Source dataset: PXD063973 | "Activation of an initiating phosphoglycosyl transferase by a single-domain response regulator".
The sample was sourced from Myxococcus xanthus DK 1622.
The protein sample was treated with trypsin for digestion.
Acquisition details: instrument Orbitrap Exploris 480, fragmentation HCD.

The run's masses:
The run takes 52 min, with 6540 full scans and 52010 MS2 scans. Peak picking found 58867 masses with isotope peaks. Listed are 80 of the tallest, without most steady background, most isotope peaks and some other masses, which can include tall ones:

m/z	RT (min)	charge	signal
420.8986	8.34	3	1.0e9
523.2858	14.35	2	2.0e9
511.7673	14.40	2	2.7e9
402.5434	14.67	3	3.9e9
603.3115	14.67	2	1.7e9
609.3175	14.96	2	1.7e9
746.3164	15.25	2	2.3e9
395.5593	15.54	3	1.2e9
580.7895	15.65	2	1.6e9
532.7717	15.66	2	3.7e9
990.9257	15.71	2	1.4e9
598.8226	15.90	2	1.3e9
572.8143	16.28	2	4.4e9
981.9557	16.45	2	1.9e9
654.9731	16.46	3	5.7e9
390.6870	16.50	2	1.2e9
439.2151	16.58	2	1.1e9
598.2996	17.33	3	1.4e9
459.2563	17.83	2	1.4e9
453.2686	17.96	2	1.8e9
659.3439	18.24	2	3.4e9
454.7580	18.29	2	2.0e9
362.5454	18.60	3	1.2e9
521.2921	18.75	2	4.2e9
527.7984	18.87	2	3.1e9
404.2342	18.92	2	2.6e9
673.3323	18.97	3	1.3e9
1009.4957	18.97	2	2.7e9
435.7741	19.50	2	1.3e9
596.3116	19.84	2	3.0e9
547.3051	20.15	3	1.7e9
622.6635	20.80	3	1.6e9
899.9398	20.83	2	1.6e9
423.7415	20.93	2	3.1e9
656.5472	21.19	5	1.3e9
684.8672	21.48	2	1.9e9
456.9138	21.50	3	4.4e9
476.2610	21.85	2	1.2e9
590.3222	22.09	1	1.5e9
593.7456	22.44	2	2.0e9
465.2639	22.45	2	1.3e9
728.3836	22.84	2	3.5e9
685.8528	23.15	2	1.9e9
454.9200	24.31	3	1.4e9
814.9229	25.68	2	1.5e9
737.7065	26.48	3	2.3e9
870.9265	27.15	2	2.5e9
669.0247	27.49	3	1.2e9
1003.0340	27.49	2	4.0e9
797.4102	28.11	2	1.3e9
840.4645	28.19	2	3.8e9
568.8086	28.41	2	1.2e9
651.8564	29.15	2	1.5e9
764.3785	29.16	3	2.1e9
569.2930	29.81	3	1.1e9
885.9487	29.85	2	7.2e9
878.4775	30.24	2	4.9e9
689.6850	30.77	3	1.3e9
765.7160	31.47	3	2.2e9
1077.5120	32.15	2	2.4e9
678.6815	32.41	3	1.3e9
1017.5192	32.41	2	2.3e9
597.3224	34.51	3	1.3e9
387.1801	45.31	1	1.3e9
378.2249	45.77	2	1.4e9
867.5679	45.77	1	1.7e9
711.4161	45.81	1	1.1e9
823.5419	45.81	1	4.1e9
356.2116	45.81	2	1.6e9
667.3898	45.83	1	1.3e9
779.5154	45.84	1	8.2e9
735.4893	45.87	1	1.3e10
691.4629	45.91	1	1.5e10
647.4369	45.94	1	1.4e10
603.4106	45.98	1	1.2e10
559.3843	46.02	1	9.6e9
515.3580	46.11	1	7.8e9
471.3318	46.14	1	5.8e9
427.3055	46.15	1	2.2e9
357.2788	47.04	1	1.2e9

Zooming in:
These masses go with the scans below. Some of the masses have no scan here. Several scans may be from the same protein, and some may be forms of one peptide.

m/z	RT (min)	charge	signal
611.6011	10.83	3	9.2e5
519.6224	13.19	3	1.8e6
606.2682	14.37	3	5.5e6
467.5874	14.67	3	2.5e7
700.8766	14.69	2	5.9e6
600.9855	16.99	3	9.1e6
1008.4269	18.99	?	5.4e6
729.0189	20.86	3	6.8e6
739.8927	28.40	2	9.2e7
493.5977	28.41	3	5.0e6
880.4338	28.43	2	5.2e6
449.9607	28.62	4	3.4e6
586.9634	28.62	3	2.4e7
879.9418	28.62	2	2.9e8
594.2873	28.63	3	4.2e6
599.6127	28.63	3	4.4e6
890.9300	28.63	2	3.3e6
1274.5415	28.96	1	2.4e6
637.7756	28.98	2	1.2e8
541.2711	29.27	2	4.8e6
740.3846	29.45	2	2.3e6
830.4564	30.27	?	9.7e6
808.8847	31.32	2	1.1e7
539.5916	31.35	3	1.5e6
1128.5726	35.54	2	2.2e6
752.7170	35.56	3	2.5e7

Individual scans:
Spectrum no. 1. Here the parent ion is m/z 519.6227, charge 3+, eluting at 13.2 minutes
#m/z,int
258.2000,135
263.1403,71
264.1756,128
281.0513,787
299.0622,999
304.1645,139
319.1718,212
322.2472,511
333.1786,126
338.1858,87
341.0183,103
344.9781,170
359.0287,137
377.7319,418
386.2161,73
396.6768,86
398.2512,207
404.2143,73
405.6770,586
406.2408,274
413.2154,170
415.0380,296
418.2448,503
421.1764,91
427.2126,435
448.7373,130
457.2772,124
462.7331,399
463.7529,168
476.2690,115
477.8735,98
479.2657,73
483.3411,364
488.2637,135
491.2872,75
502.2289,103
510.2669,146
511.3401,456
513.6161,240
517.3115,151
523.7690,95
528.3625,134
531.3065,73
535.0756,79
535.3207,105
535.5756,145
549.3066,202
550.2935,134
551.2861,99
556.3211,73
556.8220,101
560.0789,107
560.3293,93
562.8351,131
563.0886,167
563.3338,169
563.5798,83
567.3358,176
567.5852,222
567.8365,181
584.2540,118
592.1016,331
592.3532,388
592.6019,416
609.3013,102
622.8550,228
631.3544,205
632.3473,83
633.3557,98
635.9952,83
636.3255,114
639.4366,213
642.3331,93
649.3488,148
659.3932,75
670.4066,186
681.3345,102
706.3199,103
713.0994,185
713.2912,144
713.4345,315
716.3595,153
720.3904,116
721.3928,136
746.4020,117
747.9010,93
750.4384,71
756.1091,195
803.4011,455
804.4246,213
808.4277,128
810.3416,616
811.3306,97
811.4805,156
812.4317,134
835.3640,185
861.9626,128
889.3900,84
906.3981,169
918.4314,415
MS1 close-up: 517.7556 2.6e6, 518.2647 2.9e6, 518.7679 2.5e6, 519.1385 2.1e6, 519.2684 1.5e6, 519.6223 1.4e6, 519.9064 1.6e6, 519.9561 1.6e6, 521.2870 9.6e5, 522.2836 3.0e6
Candidate: RIGAIKN[Deamidated]GDNVVGSR (confidence 0.99)
From: Protein RecA 2 (recA2, P48292)
Peak assignments: 319.1718 is y3, 418.2448 is y4, 517.3115 is y5, 631.3544 is y6, 803.4011 is y8, 918.4314 is y9, 523.7690 is y10^2, 398.2512 is b4, 511.3401 is b5, 639.4366 is b6, 377.7319 is b7^2, 811.4805 is b8, 406.2408 is b8^2, 463.7529 is b9^2, 483.3411 is a5, 513.6161 is precursor-H2O^3

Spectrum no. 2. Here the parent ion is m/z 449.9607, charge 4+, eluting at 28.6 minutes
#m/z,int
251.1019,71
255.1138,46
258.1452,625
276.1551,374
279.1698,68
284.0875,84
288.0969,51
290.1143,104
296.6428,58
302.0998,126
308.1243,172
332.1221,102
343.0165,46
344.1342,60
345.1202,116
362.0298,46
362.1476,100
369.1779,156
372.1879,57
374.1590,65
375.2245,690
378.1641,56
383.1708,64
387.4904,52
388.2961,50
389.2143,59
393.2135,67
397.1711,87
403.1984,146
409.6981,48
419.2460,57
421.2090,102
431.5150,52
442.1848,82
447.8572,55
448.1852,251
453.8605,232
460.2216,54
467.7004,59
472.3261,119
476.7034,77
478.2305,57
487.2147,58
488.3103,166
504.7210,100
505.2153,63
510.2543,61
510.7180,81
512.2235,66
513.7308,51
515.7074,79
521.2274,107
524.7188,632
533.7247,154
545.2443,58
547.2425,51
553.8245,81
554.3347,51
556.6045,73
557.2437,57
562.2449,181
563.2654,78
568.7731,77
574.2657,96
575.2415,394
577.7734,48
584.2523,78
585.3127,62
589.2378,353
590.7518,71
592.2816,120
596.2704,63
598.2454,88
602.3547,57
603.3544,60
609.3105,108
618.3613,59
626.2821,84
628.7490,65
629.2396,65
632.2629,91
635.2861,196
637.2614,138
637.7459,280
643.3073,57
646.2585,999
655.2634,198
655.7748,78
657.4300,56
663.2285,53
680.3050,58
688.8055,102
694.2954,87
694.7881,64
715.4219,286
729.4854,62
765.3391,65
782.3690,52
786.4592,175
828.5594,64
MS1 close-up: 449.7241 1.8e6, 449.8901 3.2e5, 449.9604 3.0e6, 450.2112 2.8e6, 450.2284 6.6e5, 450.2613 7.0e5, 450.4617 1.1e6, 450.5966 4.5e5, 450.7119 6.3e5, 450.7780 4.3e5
Candidate: EGDLIDLASNENIVEK plus a calcium ion in place of two protons (+37.947 Da), site not determined (confidence 0.90)
From: Protein RecA 2 (recA2, P48292)
Peak assignments: 276.1551 is y2, 375.2245 is y3, 488.3103 is y4, 602.3547 is y5, 521.2274 is y9^2, 577.7734 is y10^2, 635.2861 is y11^2, 302.0998 is b3, 258.1452 is y2-H2O, 476.7034 is y8-H2O^2, 512.2235 is y9-H2O^2, 568.7731 is y10-H2O^2, 626.2821 is y11-H2O^2, 284.0875 is b3-H2O, 397.1711 is b4-H2O, 510.2543 is b5-H2O

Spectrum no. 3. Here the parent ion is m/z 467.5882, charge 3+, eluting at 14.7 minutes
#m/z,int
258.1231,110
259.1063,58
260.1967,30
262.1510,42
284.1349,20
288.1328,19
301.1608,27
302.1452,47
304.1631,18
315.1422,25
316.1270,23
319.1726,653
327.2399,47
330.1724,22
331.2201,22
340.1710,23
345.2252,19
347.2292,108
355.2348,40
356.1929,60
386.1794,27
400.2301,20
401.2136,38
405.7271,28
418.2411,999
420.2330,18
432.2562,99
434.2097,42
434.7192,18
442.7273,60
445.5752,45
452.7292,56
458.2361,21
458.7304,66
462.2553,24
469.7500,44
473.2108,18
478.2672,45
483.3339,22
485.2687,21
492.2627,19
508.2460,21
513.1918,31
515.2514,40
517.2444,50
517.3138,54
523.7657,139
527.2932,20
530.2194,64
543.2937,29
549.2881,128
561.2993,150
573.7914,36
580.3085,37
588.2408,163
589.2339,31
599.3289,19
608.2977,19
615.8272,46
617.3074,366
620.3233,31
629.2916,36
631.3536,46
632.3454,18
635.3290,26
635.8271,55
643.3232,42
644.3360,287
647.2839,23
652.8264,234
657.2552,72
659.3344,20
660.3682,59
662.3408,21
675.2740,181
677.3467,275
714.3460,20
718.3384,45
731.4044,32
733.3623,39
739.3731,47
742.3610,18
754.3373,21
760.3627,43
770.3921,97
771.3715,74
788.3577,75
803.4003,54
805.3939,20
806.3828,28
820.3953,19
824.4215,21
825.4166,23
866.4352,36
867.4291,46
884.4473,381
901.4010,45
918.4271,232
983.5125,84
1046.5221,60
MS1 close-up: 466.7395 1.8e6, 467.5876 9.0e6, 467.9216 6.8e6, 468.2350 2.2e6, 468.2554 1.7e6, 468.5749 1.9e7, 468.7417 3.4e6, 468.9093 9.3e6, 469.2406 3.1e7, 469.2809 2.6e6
Relative to scan 1, this peptide measures about 156.10 Da lighter. Shared peaks include that scan's y3, y4, y5, y6, y8, y9 and y10^2. Moved by the same mass: scan 1's b5 to 355.2348 (b4 here), b6 to 483.3339 (b5 here).
Candidate: IGAIKN[Deamidated]GDNVVGSR (confidence 0.99)
From: Protein RecA 2 (recA2, P48292)
Peak assignments: 262.1510 is y2, 319.1726 is y3, 418.2411 is y4, 517.3138 is y5, 631.3536 is y6, 803.4003 is y8, 918.4271 is y9, 1046.5221 is y10, 523.7657 is y10^2, 580.3085 is y11^2, 615.8272 is y12^2, 644.3360 is y13^2, 355.2348 is b4, 483.3339 is b5, 884.4473 is b9, 442.7273 is b9^2, 983.5125 is b10, 492.2627 is b10^2, 301.1608 is y3-H2O, 302.1452 is y3-NH3, 400.2301 is y4-H2O, 401.2136 is y4-NH3, 901.4010 is y9-NH3, 515.2514 is y10-NH3^2, 635.3290 is y13-H2O^2, 635.8271 is y13-NH3^2, 866.4352 is b9-H2O, 867.4291 is b9-NH3, 434.2097 is b9-NH3^2, 561.2993 is b12-H2O^2, 327.2399 is a4

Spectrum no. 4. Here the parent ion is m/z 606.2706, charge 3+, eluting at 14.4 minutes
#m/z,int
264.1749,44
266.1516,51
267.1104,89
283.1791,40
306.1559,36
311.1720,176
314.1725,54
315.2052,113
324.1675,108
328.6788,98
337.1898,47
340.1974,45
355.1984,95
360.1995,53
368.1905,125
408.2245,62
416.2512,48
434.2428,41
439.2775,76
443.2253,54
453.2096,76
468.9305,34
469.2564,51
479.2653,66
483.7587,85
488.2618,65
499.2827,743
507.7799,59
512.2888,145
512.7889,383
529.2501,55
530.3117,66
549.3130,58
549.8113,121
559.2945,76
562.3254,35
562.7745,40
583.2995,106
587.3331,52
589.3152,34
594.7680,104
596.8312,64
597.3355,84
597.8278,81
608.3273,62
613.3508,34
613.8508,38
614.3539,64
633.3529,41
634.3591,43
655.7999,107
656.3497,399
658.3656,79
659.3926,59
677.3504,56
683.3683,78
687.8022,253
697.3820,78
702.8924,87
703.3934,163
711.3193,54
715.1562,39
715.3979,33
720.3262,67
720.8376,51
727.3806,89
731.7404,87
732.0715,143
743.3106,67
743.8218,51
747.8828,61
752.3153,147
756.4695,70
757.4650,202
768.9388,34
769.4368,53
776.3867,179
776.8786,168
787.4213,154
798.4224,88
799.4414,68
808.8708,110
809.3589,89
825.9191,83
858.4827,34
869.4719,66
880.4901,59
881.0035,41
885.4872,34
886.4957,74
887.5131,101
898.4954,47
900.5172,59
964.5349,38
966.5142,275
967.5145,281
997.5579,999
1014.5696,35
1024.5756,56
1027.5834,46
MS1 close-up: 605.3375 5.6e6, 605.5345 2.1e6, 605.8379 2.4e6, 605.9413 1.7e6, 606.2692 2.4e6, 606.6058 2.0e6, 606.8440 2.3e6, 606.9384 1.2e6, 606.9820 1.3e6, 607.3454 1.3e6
Candidate: AELEGEMGDAHM[Oxidation]GVQAR (confidence 0.75) or AEIEGEMGDAHM[Oxidation]GVQAR (confidence 0.15)
The I/L forms fit the peaks equally well.
From: Protein RecA 2 (recA2, P48292) (or a close relative)
Peak assignments for the leading candidate: 530.3117 is y5, 677.3504 is y6, 443.2253 is y8^2, 529.2501 is y10^2, 594.7680 is y11^2, 687.8022 is y13^2, 752.3153 is y14^2, 808.8708 is y15^2, 314.1725 is b3, 613.3508 is y6-CH4SO, 562.7745 is y11-CH4SO^2, 655.7999 is y13-CH4SO^2, 720.3262 is y14-CH4SO^2, 743.3106 is y14-H2O^2, 743.8218 is y14-NH3^2
Probably co-isolated: SKPIEELTPAK, 2+, precursor 606.84. Ions: 315.2052 is y3, 416.2512 is y4, 787.4213 is y7, 898.4954 is b8, 900.5172 is y8, 997.5579 is y9

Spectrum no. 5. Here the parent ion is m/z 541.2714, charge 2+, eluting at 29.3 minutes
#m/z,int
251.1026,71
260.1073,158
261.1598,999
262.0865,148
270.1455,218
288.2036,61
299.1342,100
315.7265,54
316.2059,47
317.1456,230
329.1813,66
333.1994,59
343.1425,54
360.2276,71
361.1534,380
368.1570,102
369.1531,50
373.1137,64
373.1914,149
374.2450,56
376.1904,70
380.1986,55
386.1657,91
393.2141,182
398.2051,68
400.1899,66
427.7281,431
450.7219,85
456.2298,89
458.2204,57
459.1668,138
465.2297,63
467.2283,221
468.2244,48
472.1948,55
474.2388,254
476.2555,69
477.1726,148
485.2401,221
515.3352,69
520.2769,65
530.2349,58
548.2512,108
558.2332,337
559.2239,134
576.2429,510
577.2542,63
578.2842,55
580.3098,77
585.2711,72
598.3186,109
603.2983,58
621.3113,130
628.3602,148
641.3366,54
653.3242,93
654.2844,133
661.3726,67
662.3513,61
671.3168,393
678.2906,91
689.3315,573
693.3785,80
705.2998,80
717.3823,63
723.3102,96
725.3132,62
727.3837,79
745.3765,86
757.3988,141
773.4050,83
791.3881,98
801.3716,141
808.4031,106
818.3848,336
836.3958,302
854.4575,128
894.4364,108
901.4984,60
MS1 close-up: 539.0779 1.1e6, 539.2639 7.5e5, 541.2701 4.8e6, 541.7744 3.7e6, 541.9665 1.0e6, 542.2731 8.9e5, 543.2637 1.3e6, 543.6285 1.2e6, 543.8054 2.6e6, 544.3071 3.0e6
Candidate: SQTC[Carbamidomethyl]VIFIN (confidence 0.95)
From: Protein RecA 2 (recA2, P48292)
Peak assignments: 393.2141 is y3, 317.1456 is b3, 477.1726 is b4, 576.2429 is b5, 689.3315 is b6, 836.3958 is b7, 376.1904 is y3-NH3, 299.1342 is b3-H2O, 459.1668 is b4-H2O, 558.2332 is b5-H2O, 559.2239 is b5-NH3, 671.3168 is b6-H2O, 818.3848 is b7-H2O, 548.2512 is a5, 808.4031 is a7, 343.1425 is TC[Carbamidomethyl]V-H2O internal, 360.2276 is VIF internal, 361.1534 is TC[Carbamidomethyl]V internal, 373.1914 is C[Carbamidomethyl]VI internal, 374.2450 is IFI internal, 474.2388 is TC[Carbamidomethyl]VI internal

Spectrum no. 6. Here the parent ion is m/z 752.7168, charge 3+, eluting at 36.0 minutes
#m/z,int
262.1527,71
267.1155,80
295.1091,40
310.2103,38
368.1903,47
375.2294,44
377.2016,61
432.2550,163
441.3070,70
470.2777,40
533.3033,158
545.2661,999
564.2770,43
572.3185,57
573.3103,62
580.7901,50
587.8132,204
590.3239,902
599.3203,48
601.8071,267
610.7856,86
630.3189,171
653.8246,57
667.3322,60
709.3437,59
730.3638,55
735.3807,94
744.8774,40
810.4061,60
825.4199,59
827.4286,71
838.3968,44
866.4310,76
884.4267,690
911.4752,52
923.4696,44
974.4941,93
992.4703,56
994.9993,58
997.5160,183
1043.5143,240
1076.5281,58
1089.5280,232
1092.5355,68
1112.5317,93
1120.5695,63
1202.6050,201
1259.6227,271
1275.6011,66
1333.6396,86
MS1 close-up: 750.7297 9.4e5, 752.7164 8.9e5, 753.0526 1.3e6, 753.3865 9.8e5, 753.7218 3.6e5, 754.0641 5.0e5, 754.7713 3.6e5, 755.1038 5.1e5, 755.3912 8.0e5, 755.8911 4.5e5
Candidate: VAPPFKEVEFDIMYGTGISR (confidence 0.99)
From: Protein RecA 2 (recA2, P48292)
Peak assignments: 262.1527 is y2, 375.2294 is y3, 432.2550 is y4, 533.3033 is y5, 590.3239 is y6, 377.2016 is y7^2, 884.4267 is y8, 1112.5317 is y10, 994.9993 is y17^2, 1043.5143 is y18^2, 997.5160 is b9, 1259.6227 is b11, 630.3189 is b11^2, 572.3185 is y6-H2O, 735.3807 is y7-H2O, 368.1903 is y7-H2O^2, 866.4310 is y8-H2O, 267.1155 is MY-CO internal, 295.1091 is MY internal, 470.2777 is PPFK internal, 599.3203 is PPFKE internal

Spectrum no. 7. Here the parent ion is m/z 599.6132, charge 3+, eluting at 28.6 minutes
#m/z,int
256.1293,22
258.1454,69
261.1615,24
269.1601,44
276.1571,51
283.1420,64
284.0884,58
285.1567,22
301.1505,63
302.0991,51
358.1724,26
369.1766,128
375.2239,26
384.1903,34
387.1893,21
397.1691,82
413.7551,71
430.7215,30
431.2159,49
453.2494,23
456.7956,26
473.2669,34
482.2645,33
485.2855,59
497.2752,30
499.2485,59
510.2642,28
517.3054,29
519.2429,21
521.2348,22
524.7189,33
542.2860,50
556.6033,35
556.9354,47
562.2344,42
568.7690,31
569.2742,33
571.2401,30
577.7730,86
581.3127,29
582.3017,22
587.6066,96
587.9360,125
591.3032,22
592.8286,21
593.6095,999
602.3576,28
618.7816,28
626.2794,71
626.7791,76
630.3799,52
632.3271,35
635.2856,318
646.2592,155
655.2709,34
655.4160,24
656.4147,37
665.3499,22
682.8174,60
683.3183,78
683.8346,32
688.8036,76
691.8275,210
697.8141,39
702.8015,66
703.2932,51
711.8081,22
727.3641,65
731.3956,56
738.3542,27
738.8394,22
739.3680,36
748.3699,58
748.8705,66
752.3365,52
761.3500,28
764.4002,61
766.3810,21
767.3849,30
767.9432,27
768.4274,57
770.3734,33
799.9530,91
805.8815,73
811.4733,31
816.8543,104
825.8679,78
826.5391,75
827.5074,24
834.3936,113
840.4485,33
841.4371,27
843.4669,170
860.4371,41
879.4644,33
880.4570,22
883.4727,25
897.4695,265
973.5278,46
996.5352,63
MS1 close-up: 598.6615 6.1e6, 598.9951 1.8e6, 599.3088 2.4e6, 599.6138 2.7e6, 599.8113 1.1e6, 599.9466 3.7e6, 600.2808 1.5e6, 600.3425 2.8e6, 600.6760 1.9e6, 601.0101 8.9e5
Candidate: not identified

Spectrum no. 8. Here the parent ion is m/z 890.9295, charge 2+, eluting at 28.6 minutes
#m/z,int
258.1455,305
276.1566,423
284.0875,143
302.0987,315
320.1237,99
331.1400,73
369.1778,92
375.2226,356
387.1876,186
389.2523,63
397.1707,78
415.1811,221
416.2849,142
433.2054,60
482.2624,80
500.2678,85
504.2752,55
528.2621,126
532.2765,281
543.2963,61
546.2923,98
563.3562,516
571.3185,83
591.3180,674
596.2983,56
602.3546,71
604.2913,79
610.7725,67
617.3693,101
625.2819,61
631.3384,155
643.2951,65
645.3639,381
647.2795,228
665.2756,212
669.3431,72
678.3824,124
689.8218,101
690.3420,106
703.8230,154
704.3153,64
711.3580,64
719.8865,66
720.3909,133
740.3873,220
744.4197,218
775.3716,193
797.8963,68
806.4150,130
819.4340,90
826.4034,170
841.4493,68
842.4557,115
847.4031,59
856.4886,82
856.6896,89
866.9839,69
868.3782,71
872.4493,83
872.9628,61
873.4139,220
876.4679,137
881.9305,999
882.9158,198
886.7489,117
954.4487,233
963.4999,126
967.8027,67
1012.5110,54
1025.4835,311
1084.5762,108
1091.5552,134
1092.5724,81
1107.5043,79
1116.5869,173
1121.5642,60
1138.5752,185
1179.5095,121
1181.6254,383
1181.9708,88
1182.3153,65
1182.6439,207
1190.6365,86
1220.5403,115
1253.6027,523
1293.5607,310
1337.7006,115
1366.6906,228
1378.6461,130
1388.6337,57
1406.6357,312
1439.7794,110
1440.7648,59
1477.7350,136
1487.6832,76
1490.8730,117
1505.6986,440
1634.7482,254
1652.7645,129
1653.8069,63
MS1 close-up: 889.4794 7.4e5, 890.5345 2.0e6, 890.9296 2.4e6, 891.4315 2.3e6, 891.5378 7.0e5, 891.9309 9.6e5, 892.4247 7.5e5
Compared with scan 2, the neutral mass is about 15.97 Da lighter. Shared peaks include scan 2's b3, y2, y3 and y5.
Candidate: EGDLIDLASNENIVEK with a sodium ion in place of a proton (+21.982 Da); the site is not settled (confidence 0.90)
From: Protein RecA 2 (recA2, P48292)
Peak assignments: 276.1566 is y2, 375.2226 is y3, 602.3546 is y5, 954.4487 is y8, 1025.4835 is y9, 1138.5752 is y10, 1253.6027 is y11, 1366.6906 is y12, 740.3873 is y13^2, 797.8963 is y14^2, 826.4034 is y15^2, 302.0987 is b3, 415.1811 is b4, 528.2621 is b5, 643.2951 is b6, 1179.5095 is b11, 1293.5607 is b12, 1406.6357 is b13, 1505.6986 is b14, 1634.7482 is b15, 258.1455 is y2-H2O, 1121.5642 is y10-NH3, 284.0875 is b3-H2O, 397.1707 is b4-H2O, 625.2819 is b6-H2O, 1388.6337 is b13-H2O, 1487.6832 is b14-H2O, 387.1876 is a4, 500.2678 is a5, 1378.6461 is a13, 881.9305 is precursor-H2O^2

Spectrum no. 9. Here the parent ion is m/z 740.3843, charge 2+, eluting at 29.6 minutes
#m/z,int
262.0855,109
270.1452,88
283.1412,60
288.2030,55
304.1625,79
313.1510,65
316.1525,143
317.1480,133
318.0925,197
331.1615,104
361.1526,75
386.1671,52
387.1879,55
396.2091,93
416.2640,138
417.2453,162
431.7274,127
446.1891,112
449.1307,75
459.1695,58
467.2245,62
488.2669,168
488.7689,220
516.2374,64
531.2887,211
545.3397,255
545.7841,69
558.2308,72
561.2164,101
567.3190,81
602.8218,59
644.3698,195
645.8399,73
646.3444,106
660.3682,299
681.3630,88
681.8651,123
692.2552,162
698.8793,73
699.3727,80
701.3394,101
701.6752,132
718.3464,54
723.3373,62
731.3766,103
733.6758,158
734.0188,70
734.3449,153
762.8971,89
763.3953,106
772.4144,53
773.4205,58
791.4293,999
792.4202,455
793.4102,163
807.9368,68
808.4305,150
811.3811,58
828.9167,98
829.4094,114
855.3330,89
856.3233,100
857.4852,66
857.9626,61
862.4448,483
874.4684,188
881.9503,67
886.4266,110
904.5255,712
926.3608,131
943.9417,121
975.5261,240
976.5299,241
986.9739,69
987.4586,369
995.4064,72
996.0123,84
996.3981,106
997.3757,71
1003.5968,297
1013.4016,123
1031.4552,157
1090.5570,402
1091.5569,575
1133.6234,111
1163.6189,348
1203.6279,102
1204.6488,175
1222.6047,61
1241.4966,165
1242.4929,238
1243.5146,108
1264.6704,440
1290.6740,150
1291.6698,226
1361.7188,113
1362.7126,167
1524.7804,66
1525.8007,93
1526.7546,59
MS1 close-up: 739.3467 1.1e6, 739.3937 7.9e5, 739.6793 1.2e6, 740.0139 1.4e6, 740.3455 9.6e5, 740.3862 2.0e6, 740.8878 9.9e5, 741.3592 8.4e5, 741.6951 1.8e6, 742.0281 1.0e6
Candidate: SQTC[Carbamidomethyl]VIFIN[Deamidated]QIR (confidence 0.85) or SQTC[Carbamidomethyl]VIFINQ[Deamidated]IR (confidence 0.15)
Same sequence; the site is what is uncertain.
From: Protein RecA 2 (recA2, P48292)
Peak assignments for the leading candidate: 288.2030 is y2, 416.2640 is y3, 531.2887 is y4, 644.3698 is y5, 791.4293 is y6, 904.5255 is y7, 1003.5968 is y8, 1163.6189 is y9, 1264.6704 is y10, 317.1480 is b3, 459.1695 is b4-H2O, 558.2308 is b5-H2O, 731.3766 is precursor-H2O^2, 361.1526 is TC[Carbamidomethyl]V internal

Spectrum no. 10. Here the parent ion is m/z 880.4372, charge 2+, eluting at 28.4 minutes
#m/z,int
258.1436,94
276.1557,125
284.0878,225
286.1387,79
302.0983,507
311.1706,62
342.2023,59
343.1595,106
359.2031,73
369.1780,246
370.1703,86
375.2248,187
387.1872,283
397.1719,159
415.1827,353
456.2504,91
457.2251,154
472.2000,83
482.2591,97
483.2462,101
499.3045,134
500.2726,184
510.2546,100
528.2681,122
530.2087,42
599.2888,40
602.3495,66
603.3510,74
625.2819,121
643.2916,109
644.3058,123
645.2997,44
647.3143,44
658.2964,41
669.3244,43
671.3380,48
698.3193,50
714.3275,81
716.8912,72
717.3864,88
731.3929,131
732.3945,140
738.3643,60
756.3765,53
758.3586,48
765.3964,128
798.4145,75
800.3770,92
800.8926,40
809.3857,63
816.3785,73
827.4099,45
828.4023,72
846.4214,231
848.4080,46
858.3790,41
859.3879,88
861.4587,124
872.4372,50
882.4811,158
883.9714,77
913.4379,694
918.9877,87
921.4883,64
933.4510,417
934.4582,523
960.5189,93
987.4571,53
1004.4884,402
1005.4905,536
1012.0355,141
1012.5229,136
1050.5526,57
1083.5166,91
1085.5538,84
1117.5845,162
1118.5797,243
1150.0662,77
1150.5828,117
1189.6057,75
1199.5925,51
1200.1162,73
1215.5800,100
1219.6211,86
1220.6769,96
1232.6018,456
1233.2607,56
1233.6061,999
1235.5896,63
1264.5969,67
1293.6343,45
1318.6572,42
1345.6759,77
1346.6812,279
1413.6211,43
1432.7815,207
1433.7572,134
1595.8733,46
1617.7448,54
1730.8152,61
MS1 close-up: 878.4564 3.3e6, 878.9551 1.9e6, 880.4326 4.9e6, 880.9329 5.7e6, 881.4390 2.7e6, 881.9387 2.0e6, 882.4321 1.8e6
Relative to scan 8, this peptide measures about 20.98 Da lighter. The peaks in common include that scan's b3, b4, b5, b6, y2, y3 and y5. Moved by the same mass: scan 8's y8 to 933.4510, y9 to 1004.4884, y10 to 1117.5845, y11 to 1232.6018.
Candidate: EGDLIDLASN[Deamidated]ENIVEK (confidence 0.99)
From: Protein RecA 2 (recA2, P48292)
Peak assignments: 276.1557 is y2, 375.2248 is y3, 602.3495 is y5, 731.3929 is y6, 846.4214 is y7, 933.4510 is y8, 1004.4884 is y9, 1117.5845 is y10, 1232.6018 is y11, 1345.6759 is y12, 302.0983 is b3, 415.1827 is b4, 528.2681 is b5, 643.2916 is b6, 756.3765 is b7, 827.4099 is b8, 258.1436 is y2-H2O, 828.4023 is y7-H2O, 987.4571 is y9-NH3, 1215.5800 is y11-NH3, 284.0878 is b3-H2O, 397.1719 is b4-H2O, 510.2546 is b5-H2O, 625.2819 is b6-H2O, 738.3643 is b7-H2O, 387.1872 is a4, 500.2726 is a5, 286.1387 is GDL internal, 342.2023 is DLI internal, 472.2000 is N[Deamidated]ENI internal

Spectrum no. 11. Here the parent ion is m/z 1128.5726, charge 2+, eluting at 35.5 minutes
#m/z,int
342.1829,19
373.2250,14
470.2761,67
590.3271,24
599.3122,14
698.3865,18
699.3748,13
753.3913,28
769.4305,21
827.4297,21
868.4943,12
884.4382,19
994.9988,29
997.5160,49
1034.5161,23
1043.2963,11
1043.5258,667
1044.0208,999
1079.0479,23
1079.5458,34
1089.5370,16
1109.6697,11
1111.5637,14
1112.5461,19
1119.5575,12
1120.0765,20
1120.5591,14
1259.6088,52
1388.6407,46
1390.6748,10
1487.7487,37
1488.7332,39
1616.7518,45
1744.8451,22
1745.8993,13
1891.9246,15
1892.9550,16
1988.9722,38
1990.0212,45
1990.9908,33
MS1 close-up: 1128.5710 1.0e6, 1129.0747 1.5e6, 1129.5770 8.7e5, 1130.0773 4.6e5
The same neutral mass as scan 6, at another charge. Shared peaks include that scan's b9, b11, y6, y8, y10, y17^2 and y18^2.
Candidate: VAPPFKEVEFDIMYGTGISR (confidence 0.99)
From: Protein RecA 2 (recA2, P48292)
Peak assignments: 590.3271 is y6, 753.3913 is y7, 884.4382 is y8, 1112.5461 is y10, 1388.6407 is y12, 1487.7487 is y13, 1616.7518 is y14, 1744.8451 is y15, 1891.9246 is y16, 1988.9722 is y17, 994.9988 is y17^2, 1043.5258 is y18^2, 1079.0479 is y19^2, 769.4305 is b7, 868.4943 is b8, 997.5160 is b9, 1259.6088 is b11, 1034.5161 is y18-H2O^2, 1119.5575 is precursor-H2O^2, 1120.0765 is precursor-NH3^2, 342.1829 is PPF internal, 373.2250 is PFK internal, 470.2761 is PPFK internal, 698.3865 is PPFKEV internal, 1044.0208 is y18^2+i, 1079.5458 is y19^2+i

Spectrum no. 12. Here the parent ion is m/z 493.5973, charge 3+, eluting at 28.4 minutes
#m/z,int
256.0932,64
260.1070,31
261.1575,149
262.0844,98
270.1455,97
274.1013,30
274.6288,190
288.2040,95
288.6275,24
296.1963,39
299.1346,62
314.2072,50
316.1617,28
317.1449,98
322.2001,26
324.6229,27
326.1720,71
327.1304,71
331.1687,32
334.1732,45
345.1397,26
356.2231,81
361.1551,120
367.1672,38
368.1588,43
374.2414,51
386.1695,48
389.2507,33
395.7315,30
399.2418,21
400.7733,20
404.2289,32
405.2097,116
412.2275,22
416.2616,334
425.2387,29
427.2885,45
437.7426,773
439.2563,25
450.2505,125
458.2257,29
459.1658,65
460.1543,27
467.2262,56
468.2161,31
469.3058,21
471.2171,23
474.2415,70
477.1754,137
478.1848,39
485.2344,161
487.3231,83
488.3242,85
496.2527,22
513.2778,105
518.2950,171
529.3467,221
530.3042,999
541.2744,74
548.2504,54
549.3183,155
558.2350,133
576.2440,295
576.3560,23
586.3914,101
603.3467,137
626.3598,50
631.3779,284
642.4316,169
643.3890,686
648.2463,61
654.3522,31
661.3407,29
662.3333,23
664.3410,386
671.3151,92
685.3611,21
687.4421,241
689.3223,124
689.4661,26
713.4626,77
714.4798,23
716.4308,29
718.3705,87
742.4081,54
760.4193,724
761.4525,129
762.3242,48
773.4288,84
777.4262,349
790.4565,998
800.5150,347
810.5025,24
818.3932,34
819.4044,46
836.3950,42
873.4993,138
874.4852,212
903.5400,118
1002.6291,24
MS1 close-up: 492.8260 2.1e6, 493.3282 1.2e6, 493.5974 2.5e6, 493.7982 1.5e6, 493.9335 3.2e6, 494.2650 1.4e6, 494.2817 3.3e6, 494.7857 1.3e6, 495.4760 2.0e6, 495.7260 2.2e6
Compared with scan 9, this peptide measures about 0.98 Da lighter. Recurring here: scan 9's b3, y2 and y3. Shifted by that mass: scan 9's y4 to 530.3042, y5 to 643.3890, y6 to 790.4565, y7 to 903.5400.
Candidate: SQTC[Carbamidomethyl]VIFINQIR (confidence 0.99)
From: Protein RecA 2 (recA2, P48292)
Peak assignments: 288.2040 is y2, 416.2616 is y3, 530.3042 is y4, 643.3890 is y5, 322.2001 is y5^2, 790.4565 is y6, 395.7315 is y6^2, 903.5400 is y7, 317.1449 is b3, 477.1754 is b4, 576.2440 is b5, 689.3223 is b6, 836.3950 is b7, 513.2778 is y4-NH3, 626.3598 is y5-NH3, 773.4288 is y6-NH3, 299.1346 is b3-H2O, 459.1658 is b4-H2O, 460.1543 is b4-NH3, 558.2350 is b5-H2O, 671.3151 is b6-H2O, 818.3932 is b7-H2O, 548.2504 is a5, 361.1551 is TC[Carbamidomethyl]V internal, 374.2414 is IFI internal
Probably co-isolated: DASALLGLAR, 2+, precursor 493.78. Ions: 274.1013 is b3, 345.1397 is b4, 458.2257 is b5, 529.3467 is y5, 642.4316 is y6, 713.4626 is y7

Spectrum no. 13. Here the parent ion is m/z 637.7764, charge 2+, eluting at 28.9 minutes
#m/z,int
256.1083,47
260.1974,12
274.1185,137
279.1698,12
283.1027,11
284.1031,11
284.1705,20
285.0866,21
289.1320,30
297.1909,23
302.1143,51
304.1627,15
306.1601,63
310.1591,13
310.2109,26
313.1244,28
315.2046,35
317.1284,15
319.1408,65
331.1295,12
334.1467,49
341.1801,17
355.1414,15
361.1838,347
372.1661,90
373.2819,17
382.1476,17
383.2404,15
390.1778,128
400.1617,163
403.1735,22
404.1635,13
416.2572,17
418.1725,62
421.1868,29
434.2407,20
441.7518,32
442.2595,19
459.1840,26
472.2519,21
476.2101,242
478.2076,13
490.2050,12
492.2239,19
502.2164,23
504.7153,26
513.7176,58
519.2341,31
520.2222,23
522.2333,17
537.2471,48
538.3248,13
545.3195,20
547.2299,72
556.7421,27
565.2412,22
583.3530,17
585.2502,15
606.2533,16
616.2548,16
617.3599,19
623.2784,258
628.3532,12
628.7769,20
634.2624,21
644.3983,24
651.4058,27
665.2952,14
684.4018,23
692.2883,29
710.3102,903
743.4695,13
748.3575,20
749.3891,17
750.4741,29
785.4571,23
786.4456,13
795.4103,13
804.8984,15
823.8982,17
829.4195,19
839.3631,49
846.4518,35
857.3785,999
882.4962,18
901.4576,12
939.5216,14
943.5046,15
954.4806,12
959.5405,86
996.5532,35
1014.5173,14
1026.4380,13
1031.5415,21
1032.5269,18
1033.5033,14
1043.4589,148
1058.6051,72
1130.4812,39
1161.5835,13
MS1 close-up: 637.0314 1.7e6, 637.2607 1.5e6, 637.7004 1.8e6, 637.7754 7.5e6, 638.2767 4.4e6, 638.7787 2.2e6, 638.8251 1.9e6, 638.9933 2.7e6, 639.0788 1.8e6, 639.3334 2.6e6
Candidate: SGSWFSFN[Deamidated]GER (confidence 0.99)
From: Protein RecA 2 (recA2, P48292)
Peak assignments: 304.1627 is y2, 361.1838 is y3, 476.2101 is y4, 623.2784 is y5, 710.3102 is y6, 857.3785 is y7, 1043.4589 is y8, 522.2333 is y8^2, 1130.4812 is y9, 418.1725 is b4, 565.2412 is b5, 459.1840 is y4-NH3, 606.2533 is y5-NH3, 839.3631 is y7-H2O, 1026.4380 is y8-NH3, 513.7176 is y8-NH3^2, 556.7421 is y9-H2O^2, 585.2502 is y10-H2O^2, 400.1617 is b4-H2O, 547.2299 is b5-H2O, 634.2624 is b6-H2O, 390.1778 is a4, 537.2471 is a5, 628.7769 is precursor-H2O^2, 256.1083 is SW-H2O internal, 274.1185 is SW internal, 403.1735 is SWF-H2O internal, 421.1868 is SWF internal, 478.2076 is GSWF internal

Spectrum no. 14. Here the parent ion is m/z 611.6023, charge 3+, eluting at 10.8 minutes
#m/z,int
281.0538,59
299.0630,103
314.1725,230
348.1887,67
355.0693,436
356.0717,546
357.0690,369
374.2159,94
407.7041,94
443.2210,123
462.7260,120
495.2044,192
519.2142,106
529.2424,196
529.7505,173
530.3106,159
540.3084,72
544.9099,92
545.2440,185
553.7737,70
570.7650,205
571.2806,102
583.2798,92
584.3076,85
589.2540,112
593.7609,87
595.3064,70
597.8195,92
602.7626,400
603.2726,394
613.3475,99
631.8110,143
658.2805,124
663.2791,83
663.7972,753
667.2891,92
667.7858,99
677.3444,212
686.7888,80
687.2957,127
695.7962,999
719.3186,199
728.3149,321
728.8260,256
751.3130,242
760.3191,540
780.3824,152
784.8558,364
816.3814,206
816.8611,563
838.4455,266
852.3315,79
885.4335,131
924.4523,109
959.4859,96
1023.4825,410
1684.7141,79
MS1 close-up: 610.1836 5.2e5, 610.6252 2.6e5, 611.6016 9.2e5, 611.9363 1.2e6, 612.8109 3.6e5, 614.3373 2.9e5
Candidate: AELEGEM[Oxidation]GDAHM[Oxidation]GVQAR (confidence 0.80) or AEIEGEM[Oxidation]GDAHM[Oxidation]GVQAR (confidence 0.15)
The I/L forms fit the peaks equally well.
From: Protein RecA 2 (recA2, P48292) (or a close relative)
Peak assignments for the leading candidate: 374.2159 is y3, 530.3106 is y5, 677.3444 is y6, 407.7041 is y7^2, 885.4335 is y8, 529.2424 is y10^2, 602.7626 is y11^2, 667.2891 is y12^2, 695.7962 is y13^2, 760.3191 is y14^2, 816.8611 is y15^2, 544.9099 is y15^3, 314.1725 is b3, 443.2210 is b4, 613.3475 is y6-CH4SO, 570.7650 is y11-CH4SO^2, 593.7609 is y11-H2O^2, 658.2805 is y12-H2O^2, 663.7972 is y13-CH4SO^2, 686.7888 is y13-H2O^2, 687.2957 is y13-NH3^2, 728.3149 is y14-CH4SO^2, 751.3130 is y14-H2O^2, 667.7858 is y12^2+i

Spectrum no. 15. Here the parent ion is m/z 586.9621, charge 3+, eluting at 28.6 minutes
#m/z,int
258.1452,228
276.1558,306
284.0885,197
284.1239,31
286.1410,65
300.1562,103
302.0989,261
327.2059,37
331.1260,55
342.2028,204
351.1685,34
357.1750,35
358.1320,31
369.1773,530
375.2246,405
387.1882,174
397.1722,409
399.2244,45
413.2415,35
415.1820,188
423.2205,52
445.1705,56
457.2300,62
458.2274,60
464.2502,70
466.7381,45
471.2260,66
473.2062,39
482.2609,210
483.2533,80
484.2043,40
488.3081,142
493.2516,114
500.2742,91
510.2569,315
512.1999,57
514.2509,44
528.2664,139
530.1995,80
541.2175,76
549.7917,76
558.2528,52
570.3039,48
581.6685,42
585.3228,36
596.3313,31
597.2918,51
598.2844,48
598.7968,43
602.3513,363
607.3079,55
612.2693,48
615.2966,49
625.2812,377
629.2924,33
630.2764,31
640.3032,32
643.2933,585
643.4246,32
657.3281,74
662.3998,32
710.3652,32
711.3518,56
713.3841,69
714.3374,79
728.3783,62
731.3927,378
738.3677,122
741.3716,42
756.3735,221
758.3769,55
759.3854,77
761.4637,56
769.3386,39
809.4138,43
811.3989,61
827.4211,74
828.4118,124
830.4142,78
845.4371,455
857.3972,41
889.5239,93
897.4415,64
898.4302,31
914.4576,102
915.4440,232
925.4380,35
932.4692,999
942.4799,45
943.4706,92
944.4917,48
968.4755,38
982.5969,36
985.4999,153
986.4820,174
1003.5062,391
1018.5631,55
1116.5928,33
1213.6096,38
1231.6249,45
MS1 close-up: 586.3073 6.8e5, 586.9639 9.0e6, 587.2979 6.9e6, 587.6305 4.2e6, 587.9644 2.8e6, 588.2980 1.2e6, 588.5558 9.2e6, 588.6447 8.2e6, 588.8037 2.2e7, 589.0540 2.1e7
Compared with scan 10, the neutral mass is about 1.00 Da lighter. The peaks in common include scan 10's b5, b6, b7, b8, y2, y3, y5 and y6. Moved by the same mass: that scan's y7 to 845.4371, y8 to 932.4692, y9 to 1003.5062, y10 to 1116.5928, y11 to 1231.6249.
Candidate: EGDLIDLASNENIVEK (confidence 0.99)
From: Protein RecA 2 (recA2, P48292)
Peak assignments: 276.1558 is y2, 375.2246 is y3, 488.3081 is y4, 602.3513 is y5, 731.3927 is y6, 845.4371 is y7, 423.2205 is y7^2, 932.4692 is y8, 466.7381 is y8^2, 1003.5062 is y9, 1116.5928 is y10, 1231.6249 is y11, 302.0989 is b3, 415.1820 is b4, 528.2664 is b5, 643.2933 is b6, 756.3735 is b7, 827.4211 is b8, 258.1452 is y2-H2O, 585.3228 is y5-NH3, 713.3841 is y6-H2O, 828.4118 is y7-NH3, 915.4440 is y8-NH3, 458.2274 is y8-NH3^2, 985.4999 is y9-H2O, 986.4820 is y9-NH3, 493.2516 is y9-H2O^2, 549.7917 is y10-H2O^2, 1213.6096 is y11-H2O, 607.3079 is y11-H2O^2, 284.0885 is b3-H2O, 397.1722 is b4-H2O, 510.2569 is b5-H2O, 625.2812 is b6-H2O, 738.3677 is b7-H2O, 387.1882 is a4, 500.2742 is a5, 615.2966 is a6, 728.3783 is a7, 286.1410 is GDL internal, 300.1562 is DLA internal, 331.1260 is SNE internal, 342.2028 is DLI internal, 357.1750 is ENI internal, 399.2244 is GDLI internal, 413.2415 is IDLA internal, 445.1705 is SNEN internal, 457.2300 is DLID internal

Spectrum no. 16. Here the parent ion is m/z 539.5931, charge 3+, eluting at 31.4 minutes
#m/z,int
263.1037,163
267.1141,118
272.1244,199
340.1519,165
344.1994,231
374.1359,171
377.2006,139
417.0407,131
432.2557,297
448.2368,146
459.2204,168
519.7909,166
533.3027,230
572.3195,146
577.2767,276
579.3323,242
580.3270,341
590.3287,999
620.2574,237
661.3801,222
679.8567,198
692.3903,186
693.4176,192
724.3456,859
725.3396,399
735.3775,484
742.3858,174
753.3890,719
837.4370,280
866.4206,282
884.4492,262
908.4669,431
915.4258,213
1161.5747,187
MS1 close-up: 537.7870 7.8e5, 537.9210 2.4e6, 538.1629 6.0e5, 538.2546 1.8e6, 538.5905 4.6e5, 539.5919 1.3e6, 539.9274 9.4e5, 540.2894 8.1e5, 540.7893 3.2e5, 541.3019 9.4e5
Relative to scan 6, the neutral mass is about 639.37 Da lighter. The peaks in common include scan 6's y4, y5, y6 and y7^2. Moved by the same mass: scan 6's b11 to 620.2574 (b5 here).
Candidate: EVEFDIMYGTGISR (confidence 0.90)
From: Protein RecA 2 (recA2, P48292)
Peak assignments: 432.2557 is y4, 533.3027 is y5, 590.3287 is y6, 753.3890 is y7, 377.2006 is y7^2, 620.2574 is b5, 572.3195 is y6-H2O, 735.3775 is y7-H2O, 866.4206 is y8-H2O, 340.1519 is b3-H2O

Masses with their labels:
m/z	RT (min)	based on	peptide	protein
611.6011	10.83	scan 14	AELEGEM[Oxidation]GDAHM[Oxidation]GVQAR (I or L uncertain)	recA2 (or a close relative)
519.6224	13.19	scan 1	RIGAIKN[Deamidated]GDNVVGSR	recA2
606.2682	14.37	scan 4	AELEGEMGDAHM[Oxidation]GVQAR (I or L uncertain)	recA2 (or a close relative)
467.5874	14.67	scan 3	IGAIKN[Deamidated]GDNVVGSR	recA2
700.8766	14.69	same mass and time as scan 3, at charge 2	IGAIKN[Deamidated]GDNVVGSR	recA2
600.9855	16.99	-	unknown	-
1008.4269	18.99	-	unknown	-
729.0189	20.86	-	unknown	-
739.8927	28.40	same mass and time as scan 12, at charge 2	SQTC[Carbamidomethyl]VIFINQIR	recA2
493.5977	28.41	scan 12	SQTC[Carbamidomethyl]VIFINQIR	recA2
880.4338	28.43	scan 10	EGDLIDLASN[Deamidated]ENIVEK	recA2
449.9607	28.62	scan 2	EGDLIDLASNENIVEK plus a calcium ion in place of two protons (+37.947 Da), site not determined	recA2
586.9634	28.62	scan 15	EGDLIDLASNENIVEK	recA2
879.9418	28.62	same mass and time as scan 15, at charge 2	EGDLIDLASNENIVEK	recA2
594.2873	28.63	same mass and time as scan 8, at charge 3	EGDLIDLASNENIVEK with a sodium ion in place of a proton (+21.982 Da); the site is not settled	recA2
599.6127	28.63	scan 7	unknown	-
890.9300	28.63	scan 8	EGDLIDLASNENIVEK with a sodium ion in place of a proton (+21.982 Da) (unlocalised)	recA2
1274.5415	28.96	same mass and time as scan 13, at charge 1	SGSWFSFN[Deamidated]GER	recA2
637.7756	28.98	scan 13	SGSWFSFN[Deamidated]GER	recA2
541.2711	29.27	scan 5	SQTC[Carbamidomethyl]VIFIN	recA2
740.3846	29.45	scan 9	SQTC[Carbamidomethyl]VIFIN[Deamidated]QIR (site uncertain)	recA2
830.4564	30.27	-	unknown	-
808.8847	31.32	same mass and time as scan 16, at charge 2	EVEFDIMYGTGISR	recA2
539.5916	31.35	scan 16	EVEFDIMYGTGISR	recA2
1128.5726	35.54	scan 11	VAPPFKEVEFDIMYGTGISR	recA2
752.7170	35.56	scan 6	VAPPFKEVEFDIMYGTGISR	recA2

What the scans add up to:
- Scans 1, 2, 3, 4, 5, 6, 8, 9, 10, 11, 12, 13, 14, 15 and 16: 9 peptides of Protein RecA 2 (recA2, P48292). These scans cover residues 156-172, 188-199, 230-244 and 254-300 of its 358 residues. 1 of the peptides could also come from a close relative.